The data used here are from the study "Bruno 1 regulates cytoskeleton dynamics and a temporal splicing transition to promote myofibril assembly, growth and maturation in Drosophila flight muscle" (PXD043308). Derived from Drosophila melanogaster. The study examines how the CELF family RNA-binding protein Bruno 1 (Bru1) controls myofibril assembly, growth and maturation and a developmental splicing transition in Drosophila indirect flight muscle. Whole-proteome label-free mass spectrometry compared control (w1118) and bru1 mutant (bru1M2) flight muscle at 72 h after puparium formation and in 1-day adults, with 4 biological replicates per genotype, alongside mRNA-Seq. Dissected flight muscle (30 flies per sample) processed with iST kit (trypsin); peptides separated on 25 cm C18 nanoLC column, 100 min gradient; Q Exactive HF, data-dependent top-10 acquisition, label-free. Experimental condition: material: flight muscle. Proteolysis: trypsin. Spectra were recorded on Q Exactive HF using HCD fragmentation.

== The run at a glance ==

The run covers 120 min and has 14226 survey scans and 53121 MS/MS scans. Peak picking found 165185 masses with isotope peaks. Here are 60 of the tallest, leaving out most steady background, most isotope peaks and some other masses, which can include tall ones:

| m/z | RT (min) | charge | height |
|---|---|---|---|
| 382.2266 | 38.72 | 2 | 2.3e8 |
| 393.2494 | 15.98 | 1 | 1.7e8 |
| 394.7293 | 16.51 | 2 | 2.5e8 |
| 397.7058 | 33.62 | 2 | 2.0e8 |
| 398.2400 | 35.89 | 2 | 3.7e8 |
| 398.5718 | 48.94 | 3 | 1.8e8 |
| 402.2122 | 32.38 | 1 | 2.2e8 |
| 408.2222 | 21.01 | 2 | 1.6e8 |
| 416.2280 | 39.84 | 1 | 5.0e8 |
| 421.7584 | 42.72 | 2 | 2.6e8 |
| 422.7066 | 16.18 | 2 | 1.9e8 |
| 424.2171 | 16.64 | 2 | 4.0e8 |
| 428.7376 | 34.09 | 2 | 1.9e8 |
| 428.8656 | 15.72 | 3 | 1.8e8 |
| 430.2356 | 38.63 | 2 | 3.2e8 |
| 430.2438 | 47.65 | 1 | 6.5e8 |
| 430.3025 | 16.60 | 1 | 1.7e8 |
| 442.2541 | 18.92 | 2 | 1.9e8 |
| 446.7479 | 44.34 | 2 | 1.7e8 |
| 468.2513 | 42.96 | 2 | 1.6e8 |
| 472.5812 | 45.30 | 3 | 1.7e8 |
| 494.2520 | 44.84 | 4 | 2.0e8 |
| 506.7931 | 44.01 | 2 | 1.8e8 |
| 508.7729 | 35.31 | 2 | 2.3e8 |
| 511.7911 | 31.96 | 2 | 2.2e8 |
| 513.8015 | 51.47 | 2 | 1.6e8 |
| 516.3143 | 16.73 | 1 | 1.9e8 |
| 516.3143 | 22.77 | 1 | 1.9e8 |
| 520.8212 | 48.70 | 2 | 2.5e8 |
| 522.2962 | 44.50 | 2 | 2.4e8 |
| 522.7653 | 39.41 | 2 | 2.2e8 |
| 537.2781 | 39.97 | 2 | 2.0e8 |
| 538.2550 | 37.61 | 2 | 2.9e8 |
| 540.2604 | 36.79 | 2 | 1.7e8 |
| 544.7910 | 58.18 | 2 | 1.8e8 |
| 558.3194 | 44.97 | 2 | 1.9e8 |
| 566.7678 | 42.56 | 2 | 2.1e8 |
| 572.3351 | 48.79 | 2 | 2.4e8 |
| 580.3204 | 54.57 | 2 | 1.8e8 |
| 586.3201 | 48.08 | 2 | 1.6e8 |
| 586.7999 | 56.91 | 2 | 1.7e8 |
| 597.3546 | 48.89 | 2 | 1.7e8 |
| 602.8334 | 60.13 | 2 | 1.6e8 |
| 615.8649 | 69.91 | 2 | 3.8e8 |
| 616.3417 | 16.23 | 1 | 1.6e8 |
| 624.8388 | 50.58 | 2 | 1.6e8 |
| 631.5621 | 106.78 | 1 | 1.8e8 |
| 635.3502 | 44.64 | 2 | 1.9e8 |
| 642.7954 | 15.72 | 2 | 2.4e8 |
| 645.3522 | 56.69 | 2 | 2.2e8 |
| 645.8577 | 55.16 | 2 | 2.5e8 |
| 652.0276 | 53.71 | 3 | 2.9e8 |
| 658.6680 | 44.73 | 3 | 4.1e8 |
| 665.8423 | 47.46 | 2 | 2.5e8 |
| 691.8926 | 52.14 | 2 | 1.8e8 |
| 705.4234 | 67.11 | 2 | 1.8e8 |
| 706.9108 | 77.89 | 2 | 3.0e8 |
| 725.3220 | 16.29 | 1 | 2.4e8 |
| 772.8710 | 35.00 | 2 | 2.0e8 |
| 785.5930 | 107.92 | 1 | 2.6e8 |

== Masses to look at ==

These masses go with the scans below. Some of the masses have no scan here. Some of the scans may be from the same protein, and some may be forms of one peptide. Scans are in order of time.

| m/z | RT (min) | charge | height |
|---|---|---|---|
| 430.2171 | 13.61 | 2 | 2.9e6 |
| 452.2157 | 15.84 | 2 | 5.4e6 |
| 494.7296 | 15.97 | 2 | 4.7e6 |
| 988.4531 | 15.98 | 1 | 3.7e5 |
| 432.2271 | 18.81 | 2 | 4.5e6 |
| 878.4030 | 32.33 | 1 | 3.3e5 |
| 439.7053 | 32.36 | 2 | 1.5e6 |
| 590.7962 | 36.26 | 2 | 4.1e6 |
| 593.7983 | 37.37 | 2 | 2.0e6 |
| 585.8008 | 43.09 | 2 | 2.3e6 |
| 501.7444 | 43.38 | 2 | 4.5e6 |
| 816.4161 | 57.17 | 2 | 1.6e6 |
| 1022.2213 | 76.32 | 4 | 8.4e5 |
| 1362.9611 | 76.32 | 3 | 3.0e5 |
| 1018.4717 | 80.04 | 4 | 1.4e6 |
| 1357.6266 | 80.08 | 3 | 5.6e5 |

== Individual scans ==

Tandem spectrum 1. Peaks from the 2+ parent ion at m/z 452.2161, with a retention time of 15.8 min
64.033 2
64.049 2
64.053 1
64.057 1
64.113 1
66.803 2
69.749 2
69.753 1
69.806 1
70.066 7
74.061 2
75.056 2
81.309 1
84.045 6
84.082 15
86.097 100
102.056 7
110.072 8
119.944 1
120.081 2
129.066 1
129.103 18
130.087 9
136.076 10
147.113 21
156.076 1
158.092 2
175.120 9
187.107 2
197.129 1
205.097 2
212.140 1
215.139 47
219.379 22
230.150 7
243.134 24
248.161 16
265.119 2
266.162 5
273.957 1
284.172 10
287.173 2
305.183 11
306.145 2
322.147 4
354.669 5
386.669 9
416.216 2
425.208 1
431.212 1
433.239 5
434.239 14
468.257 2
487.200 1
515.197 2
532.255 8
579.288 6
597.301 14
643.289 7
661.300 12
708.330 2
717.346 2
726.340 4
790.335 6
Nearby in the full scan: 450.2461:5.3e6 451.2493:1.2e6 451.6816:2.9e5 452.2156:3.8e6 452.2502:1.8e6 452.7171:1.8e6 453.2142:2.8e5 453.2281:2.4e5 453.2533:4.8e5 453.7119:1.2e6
Interpreted peaks:
y(1) 147.113
y(2) 284.172
y(3) 431.212
y(4) 532.255
y(5) 661.300
y(6) 790.335
b(2) 243.134
y(1)-H2O 129.103
y(1)-NH3 130.087
y(2)-H2O 266.162
y(4)-CH4SO 468.257
y(5)-CH4SO 597.301
y(5)-H2O 643.289
y(5)-H2O²⁺ 322.147
y(6)-CH4SO 726.340
y(6)-H2O²⁺ 386.669
a(2) 215.139
Imm-T 74.061
Imm-E-H2O 84.045
Imm-K-NH3 84.082
Imm-L/I 86.097
Imm-E 102.056
Imm-H 110.072
Likeliest peptide: LEETM[Oxidation]HK
Match confidence: 99%

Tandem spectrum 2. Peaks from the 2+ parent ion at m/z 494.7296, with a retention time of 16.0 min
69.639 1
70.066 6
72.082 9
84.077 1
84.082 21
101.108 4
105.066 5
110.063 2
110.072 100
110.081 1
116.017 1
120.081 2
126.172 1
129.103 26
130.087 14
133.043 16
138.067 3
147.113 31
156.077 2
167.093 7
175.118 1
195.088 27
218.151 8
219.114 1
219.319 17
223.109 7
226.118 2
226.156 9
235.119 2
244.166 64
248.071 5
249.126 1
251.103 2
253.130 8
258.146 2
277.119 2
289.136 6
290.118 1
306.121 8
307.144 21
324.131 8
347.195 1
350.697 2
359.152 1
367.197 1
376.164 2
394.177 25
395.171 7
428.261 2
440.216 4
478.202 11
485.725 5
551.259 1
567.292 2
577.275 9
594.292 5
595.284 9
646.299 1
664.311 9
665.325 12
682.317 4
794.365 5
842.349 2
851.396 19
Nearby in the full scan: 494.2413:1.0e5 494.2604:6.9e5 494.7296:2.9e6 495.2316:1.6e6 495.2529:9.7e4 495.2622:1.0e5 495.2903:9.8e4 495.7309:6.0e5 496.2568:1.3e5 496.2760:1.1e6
Interpreted peaks:
y(1) 147.113
y(2) 307.144
y(3) 394.177
y(5) 594.292
y(6) 665.325
y(8) 851.396
b(2) 195.088
b(3) 324.131
b(4) 395.171
b(6) 595.284
b(7) 682.317
b(8) 842.349
y(1)-H2O 129.103
y(1)-NH3 130.087
y(2)-H2O 289.136
y(2)-NH3 290.118
y(3)-H2O 376.164
b(3)-H2O 306.121
b(5)-H2O 478.202
b(6)-H2O 577.275
b(7)-H2O 664.311
a(2) 167.093
a(6) 567.292
prec-H2O²⁺ 485.725
int SC[Carbamidomethyl] 248.071
Imm-V 72.082
Imm-K-NH3 84.082
Imm-K 101.108
Imm-H 110.072
Imm-C(cam) 133.043
Likeliest peptide: HGEATVSC[Carbamidomethyl]K
Match confidence: 99%

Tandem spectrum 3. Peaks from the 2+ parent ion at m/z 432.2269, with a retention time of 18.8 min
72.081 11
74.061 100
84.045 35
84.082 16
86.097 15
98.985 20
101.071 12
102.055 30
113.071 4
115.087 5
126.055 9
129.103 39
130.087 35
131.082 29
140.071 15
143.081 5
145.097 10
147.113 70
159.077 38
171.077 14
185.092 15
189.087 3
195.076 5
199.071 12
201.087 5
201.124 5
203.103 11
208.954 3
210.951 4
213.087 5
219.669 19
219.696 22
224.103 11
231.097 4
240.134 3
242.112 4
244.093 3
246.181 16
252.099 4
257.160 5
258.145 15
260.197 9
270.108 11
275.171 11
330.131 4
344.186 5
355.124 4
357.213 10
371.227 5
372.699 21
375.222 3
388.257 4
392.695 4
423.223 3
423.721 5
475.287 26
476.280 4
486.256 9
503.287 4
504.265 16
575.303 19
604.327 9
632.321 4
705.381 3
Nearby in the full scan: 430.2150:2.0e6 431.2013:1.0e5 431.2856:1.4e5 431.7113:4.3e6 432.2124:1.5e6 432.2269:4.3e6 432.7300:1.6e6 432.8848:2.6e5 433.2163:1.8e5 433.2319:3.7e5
Interpreted peaks:
y(1) 147.113
y(2) 275.171
y(3) 388.257
y(4) 475.287
y(5) 604.327
y(6) 705.381
b(2) 159.077
y(1)-H2O 129.103
y(1)-NH3 130.087
y(2)-H2O 257.160
y(2)-NH3 258.145
y(3)-NH3 371.227
y(6)-H2O²⁺ 344.186
y(7)-H2O²⁺ 372.699
b(3)-H2O 242.112
a(1) 74.061
a(2) 131.082
prec-H2O²⁺ 423.223
prec-NH3²⁺ 423.721
int SL 201.124
int TE-CO 203.103
int TE-H2O 213.087
int TE 231.097
Imm-E-H2O 84.045
Imm-K-NH3 84.082
Imm-L/I 86.097
Imm-Q 101.071
Imm-E 102.055
Likeliest peptide: TGTESLQK
Match confidence: 99%

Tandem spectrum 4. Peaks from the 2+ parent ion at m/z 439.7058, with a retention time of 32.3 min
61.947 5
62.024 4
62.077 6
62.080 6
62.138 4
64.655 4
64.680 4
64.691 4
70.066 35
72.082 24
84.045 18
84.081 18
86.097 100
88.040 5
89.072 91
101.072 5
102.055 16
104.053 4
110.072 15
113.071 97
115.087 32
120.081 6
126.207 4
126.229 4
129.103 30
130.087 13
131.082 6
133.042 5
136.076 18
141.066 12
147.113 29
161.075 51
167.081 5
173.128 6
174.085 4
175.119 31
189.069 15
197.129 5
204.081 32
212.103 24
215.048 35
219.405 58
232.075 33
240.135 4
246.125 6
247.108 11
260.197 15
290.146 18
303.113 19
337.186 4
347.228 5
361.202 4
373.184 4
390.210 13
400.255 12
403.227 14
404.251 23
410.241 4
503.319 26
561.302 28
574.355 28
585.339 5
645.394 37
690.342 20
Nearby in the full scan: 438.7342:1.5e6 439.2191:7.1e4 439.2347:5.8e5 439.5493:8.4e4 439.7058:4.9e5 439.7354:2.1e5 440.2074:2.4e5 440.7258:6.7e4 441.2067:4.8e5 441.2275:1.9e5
Interpreted peaks:
y(1) 175.119
y(2) 290.146
y(3) 403.227
y(5) 561.302
y(6) 690.342
b(2) 189.069
a(2) 161.075
Imm-E-H2O 84.045
Imm-L/I 86.097
Imm-D 88.040
Imm-E 102.055
Imm-M 104.053
Likeliest peptide: GMEGTIDR
Match confidence: 95%

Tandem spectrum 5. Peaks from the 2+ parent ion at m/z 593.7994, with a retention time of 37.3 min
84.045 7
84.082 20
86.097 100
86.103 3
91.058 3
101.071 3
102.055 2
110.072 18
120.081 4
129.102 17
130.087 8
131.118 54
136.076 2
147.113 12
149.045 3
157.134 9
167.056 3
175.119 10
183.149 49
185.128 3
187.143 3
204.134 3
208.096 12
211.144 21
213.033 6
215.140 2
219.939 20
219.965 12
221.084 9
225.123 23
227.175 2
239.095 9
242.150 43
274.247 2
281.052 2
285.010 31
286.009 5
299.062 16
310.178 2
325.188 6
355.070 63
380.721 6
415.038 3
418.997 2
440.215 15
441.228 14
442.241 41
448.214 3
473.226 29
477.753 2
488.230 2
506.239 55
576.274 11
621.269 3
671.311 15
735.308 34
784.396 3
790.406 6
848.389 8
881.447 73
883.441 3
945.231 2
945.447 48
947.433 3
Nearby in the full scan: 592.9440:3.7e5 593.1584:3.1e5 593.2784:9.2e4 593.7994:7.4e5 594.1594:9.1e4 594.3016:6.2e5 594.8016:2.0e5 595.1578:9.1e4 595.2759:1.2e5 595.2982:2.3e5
Interpreted peaks:
y(1) 175.119
y(4) 506.239
y(5) 621.269
y(6) 735.308
y(7) 848.389
y(8) 945.447
y(8)²⁺ 473.226
b(2) 242.150
y(4)-CH4SO 442.241
y(4)-H2O 488.230
y(6)-CH4SO 671.311
y(7)-CH4SO 784.396
y(8)-CH4SO 881.447
y(8)-CH4SO²⁺ 441.228
b(2)-NH3 225.123
int PIN 325.188
int PIND 440.215
Imm-Q-NH3 84.045
Imm-L/I 86.097
Imm-Q 101.071
Likeliest peptide: LQPINDPSM[Oxidation]R
Match confidence: 99%

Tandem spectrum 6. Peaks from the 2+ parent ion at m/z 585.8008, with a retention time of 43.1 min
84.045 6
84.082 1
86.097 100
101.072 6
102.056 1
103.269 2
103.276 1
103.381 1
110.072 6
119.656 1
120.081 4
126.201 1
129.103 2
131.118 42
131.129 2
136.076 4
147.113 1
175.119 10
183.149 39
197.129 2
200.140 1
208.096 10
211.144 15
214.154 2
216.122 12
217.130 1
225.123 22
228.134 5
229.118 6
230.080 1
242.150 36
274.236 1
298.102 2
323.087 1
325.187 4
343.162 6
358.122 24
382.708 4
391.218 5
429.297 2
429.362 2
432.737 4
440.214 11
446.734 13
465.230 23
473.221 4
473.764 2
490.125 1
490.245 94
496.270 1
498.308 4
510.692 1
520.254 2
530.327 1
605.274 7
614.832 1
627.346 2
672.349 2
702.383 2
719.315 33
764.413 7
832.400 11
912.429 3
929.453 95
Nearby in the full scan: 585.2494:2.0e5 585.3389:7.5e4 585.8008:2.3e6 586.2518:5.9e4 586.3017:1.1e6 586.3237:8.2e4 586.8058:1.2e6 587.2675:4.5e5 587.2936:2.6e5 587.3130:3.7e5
Compared with scan 5, this peptide measures about 16.00 Da lighter. Recurring here: scan 5's b(2) and y(1). Shifted by that mass: scan 5's y(4) to 490.245, y(5) to 605.274, y(6) to 719.315, y(7) to 832.400, y(8) to 929.453.
Interpreted peaks:
y(1) 175.119
y(4) 490.245
y(5) 605.274
y(6) 719.315
y(7) 832.400
y(8) 929.453
y(8)²⁺ 465.230
b(2) 242.150
y(4)-NH3 473.221
y(8)-NH3 912.429
y(9)-H2O²⁺ 520.254
b(2)-NH3 225.123
a(2) 214.154
int PI-CO 183.149
int IN-CO 200.140
int PI 211.144
int IN 228.134
int ND 230.080
int PIN 325.187
int IND 343.162
int PIND 440.214
Imm-Q-NH3 84.045
Imm-L/I 86.097
Imm-Q 101.072
Likeliest peptide: LQPINDPSMR
Match confidence: 99%

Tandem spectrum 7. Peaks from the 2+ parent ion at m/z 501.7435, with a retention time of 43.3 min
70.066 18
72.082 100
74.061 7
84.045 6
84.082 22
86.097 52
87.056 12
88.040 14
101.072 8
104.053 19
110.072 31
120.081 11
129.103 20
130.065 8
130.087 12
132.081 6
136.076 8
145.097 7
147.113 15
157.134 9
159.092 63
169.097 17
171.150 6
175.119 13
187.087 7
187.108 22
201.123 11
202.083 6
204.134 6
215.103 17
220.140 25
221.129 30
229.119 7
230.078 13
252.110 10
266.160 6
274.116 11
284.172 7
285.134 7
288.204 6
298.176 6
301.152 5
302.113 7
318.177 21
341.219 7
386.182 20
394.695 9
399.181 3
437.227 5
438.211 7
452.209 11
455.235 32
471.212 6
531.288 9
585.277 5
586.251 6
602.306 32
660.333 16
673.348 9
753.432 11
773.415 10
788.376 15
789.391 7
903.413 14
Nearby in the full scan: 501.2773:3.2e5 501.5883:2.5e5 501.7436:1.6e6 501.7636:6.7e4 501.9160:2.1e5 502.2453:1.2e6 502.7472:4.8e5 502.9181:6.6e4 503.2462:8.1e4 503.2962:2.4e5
Interpreted peaks:
y(1) 147.113
y(2) 204.134
y(3) 318.177
y(4) 455.235
y(5) 602.306
y(6) 788.376
y(6)²⁺ 394.695
y(7) 903.413
y(7)²⁺ 452.209
b(2) 215.103
y(1)-H2O 129.103
y(1)-NH3 130.087
y(3)-NH3 301.152
y(4)-H2O 437.227
y(4)-NH3 438.211
y(5)-NH3 585.277
y(6)-NH3²⁺ 386.182
a(2) 187.108
int HN 252.110
int FH 285.134
int DW 302.113
int FHN 399.181
int WFH 471.212
Imm-V 72.082
Imm-K-NH3 84.082
Imm-N 87.056
Imm-D 88.040
Imm-H 110.072
Imm-F 120.081
Imm-W 159.092
Likeliest peptide: VDWFHNGK
Match confidence: 99%

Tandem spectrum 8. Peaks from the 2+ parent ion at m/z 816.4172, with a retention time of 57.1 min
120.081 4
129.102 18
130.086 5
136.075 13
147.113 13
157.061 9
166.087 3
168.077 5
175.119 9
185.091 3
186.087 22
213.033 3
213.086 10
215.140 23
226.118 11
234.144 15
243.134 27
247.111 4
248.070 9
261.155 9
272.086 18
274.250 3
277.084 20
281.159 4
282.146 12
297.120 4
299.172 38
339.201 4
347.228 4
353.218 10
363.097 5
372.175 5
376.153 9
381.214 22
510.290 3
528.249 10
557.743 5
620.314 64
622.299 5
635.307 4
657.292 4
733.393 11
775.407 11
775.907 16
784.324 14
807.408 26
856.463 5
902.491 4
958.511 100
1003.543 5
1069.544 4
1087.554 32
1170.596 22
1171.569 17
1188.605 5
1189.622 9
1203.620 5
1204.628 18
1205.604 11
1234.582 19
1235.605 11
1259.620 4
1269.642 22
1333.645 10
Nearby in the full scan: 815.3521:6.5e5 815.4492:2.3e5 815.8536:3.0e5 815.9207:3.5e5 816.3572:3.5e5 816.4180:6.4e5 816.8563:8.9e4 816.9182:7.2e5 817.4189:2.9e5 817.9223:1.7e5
Interpreted peaks:
y(1) 175.119
y(5) 620.314
y(6) 733.393
y(8) 958.511
y(9) 1087.554
y(10) 1234.582
y(11) 1333.645
b(2) 186.087
b(3) 299.172
y(9)-H2O 1069.544
y(10)-CH4SO 1170.596
b(2)-H2O 168.077
b(3)-H2O 281.159
b(3)-NH3 282.146
b(4)-NH3 381.214
b(5)-NH3 528.249
b(6)-NH3 657.292
prec-H2O²⁺ 807.408
int PS 185.091
int PQ 226.118
int VM[Oxidation] 247.111
int M[Oxidation]E 277.084
int PQL 339.201
int VM[Oxidation]E 376.153
Imm-F 120.081
Likeliest peptide: QGIVM[Oxidation]EPQLPSNFR
Match confidence: 99%

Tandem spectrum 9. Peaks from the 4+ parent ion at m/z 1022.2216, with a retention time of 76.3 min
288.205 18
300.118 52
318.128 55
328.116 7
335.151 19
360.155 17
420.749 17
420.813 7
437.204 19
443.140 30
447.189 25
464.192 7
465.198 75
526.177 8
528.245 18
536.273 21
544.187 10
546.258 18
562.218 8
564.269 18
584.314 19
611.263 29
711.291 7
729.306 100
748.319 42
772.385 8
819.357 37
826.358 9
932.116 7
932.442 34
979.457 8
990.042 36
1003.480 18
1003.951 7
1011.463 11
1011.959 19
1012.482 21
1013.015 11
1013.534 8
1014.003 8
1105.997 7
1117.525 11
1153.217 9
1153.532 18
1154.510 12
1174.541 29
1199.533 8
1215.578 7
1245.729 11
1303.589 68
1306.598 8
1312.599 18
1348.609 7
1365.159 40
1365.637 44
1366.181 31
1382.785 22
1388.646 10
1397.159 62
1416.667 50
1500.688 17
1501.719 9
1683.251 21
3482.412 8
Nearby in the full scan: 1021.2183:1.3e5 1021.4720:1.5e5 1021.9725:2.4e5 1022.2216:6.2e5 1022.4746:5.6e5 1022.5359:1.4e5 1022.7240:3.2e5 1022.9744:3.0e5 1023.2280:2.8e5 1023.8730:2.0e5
Interpreted peaks:
y(2) 335.151
y(3) 464.192
y(4) 611.263
y(5) 748.319
y(6) 819.357
y(7) 932.442
y(8) 1003.480
y(9) 1117.525
y(11) 1303.589
y(12) 1416.667
y(17)²⁺ 1011.463
y(24)²⁺ 1397.159
y(31)³⁺ 1174.541
b(3) 318.128
b(4) 465.198
b(5) 564.269
y(20)-NH3²⁺ 1153.532
y(24)-CH4SO²⁺ 1365.159
y(24)-NH3²⁺ 1388.646
b(3)-H2O 300.118
b(4)-H2O 447.189
b(5)-H2O 546.258
a(4) 437.204
a(5) 536.273
int PDD 328.116
int PFD 360.155
int PDDD 443.140
int PDDDT 544.187
y(17)²⁺ 13C 1011.959
Likeliest peptide: STEFVPDDDTGKPPEFITSPFDM[Oxidation]VIGENALAHFEC[Carbamidomethyl]R via the M+1 peak
Match confidence: 90%

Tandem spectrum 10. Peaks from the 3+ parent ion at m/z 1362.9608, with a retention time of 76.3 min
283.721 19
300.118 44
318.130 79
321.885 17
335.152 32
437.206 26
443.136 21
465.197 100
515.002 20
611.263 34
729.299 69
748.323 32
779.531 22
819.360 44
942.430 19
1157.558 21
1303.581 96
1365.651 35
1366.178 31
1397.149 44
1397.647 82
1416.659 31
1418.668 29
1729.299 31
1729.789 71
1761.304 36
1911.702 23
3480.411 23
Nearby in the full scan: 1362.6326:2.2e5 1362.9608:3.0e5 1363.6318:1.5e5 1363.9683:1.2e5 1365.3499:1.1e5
Interpreted peaks:
y(2) 335.152
y(4) 611.263
y(5) 748.323
y(6) 819.360
y(11) 1303.581
y(12) 1416.659
y(24)²⁺ 1397.149
y(31)²⁺ 1761.304
b(3) 318.130
b(4) 465.197
b(3)-H2O 300.118
b(32)-NH3²⁺ 1729.299
a(4) 437.206
y(24)²⁺ 13C 1397.647
b(32)-NH3²⁺ 13C 1729.789
Likeliest peptide: STEFVPDDDTGKPPEFITSPFDM[Oxidation]VIGENALAHFEC[Carbamidomethyl]R via the M+2 peak
Match confidence: 90%

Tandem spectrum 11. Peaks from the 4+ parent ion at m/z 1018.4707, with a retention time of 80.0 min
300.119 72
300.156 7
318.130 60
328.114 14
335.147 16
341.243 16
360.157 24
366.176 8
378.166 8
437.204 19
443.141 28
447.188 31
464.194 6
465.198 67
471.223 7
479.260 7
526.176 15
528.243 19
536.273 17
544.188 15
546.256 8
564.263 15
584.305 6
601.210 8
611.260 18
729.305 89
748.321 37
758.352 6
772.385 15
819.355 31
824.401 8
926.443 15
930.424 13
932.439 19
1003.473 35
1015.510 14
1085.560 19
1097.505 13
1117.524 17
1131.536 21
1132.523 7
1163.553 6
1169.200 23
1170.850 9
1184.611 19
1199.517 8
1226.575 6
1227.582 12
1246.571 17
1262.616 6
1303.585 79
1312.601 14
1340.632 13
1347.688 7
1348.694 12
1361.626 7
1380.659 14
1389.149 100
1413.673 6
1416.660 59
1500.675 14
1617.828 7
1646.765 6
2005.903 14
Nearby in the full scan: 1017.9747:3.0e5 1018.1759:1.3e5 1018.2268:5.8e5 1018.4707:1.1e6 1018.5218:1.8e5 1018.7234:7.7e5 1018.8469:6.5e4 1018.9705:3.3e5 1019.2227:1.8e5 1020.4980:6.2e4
Interpreted peaks:
y(2) 335.147
y(3) 464.194
y(4) 611.260
y(5) 748.321
y(6) 819.355
y(7) 932.439
y(8) 1003.473
y(9) 1117.524
y(10) 1246.571
y(11) 1303.585
y(12) 1416.660
y(14) 1646.765
y(17) 2005.903
y(19)²⁺ 1097.505
y(21)²⁺ 1227.582
y(23)²⁺ 1340.632
y(24)²⁺ 1389.149
y(24)³⁺ 926.443
y(31)³⁺ 1169.200
b(3) 318.130
b(4) 465.198
b(5) 564.263
y(24)-NH3²⁺ 1380.659
b(3)-H2O 300.119
b(4)-H2O 447.188
b(5)-H2O 546.256
a(4) 437.204
a(5) 536.273
int IGE 300.156
int PDD 328.114
int PFD 360.157
int TEF 378.166
int PDDD 443.141
int PPEF 471.223
int PDDDT 544.188
int PPEFI 584.305
int PDDDTG 601.210
Likeliest peptide: STEFVPDDDTGKPPEFITSPFDMVIGENALAHFEC[Carbamidomethyl]R via the M+2 peak
Match confidence: 99%

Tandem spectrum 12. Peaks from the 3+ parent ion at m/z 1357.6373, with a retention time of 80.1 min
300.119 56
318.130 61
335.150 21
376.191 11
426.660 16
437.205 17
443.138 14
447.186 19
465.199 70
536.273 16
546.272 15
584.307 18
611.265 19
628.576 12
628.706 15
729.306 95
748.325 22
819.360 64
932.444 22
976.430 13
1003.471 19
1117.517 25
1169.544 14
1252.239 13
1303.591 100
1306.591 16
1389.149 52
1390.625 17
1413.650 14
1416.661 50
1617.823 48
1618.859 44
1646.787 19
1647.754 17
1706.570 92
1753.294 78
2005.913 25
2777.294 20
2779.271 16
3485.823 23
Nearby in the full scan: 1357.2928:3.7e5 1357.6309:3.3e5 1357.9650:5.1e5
Interpreted peaks:
y(2) 335.150
y(4) 611.265
y(5) 748.325
y(6) 819.360
y(7) 932.444
y(8) 1003.471
y(9) 1117.517
y(11) 1303.591
y(12) 1416.661
y(14) 1646.787
y(17) 2005.913
y(24) 2777.294
y(24)²⁺ 1389.149
y(31)²⁺ 1753.294
b(3) 318.130
b(4) 465.199
b(3)-H2O 300.119
b(4)-H2O 447.186
a(4) 437.205
int PDDD 443.138
int PPEFI 584.307
Likeliest peptide: STEFVPDDDTGKPPEFITSPFDMVIGENALAHFEC[Carbamidomethyl]R via the M+2 peak
Match confidence: 90%

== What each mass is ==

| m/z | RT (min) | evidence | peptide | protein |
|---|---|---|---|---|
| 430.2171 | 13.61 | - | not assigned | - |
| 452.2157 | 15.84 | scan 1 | LEETM[Oxidation]HK | sls |
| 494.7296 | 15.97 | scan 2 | HGEATVSC[Carbamidomethyl]K | sls |
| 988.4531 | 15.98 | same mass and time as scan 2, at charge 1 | HGEATVSC[Carbamidomethyl]K | sls |
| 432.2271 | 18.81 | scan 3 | TGTESLQK | sls |
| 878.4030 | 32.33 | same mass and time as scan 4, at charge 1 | GMEGTIDR | sls |
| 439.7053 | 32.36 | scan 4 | GMEGTIDR | sls |
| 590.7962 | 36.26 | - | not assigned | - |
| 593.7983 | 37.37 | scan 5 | LQPINDPSM[Oxidation]R | sls |
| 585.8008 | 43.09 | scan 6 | LQPINDPSMR | sls |
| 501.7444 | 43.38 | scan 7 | VDWFHNGK | sls |
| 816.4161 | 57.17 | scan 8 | QGIVM[Oxidation]EPQLPSNFR | sls |
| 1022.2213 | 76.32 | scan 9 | STEFVPDDDTGKPPEFITSPFDM[Oxidation]VIGENALAHFEC[Carbamidomethyl]R via the M+1 peak | sls |
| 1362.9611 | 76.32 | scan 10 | STEFVPDDDTGKPPEFITSPFDM[Oxidation]VIGENALAHFEC[Carbamidomethyl]R via the M+2 peak | sls |
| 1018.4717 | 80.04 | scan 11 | STEFVPDDDTGKPPEFITSPFDMVIGENALAHFEC[Carbamidomethyl]R via the M+2 peak | sls |
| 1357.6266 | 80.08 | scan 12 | STEFVPDDDTGKPPEFITSPFDMVIGENALAHFEC[Carbamidomethyl]R via the M+2 peak | sls |

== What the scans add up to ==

- Scans 1, 2, 3, 4, 5, 6, 7, 8, 9, 10, 11 and 12: 8 peptides of Titin (sls, Q9I7U4). These scans cover residues 3508-3515, 3526-3579, 3619-3627 and 3634-3662 of its 18141 residues.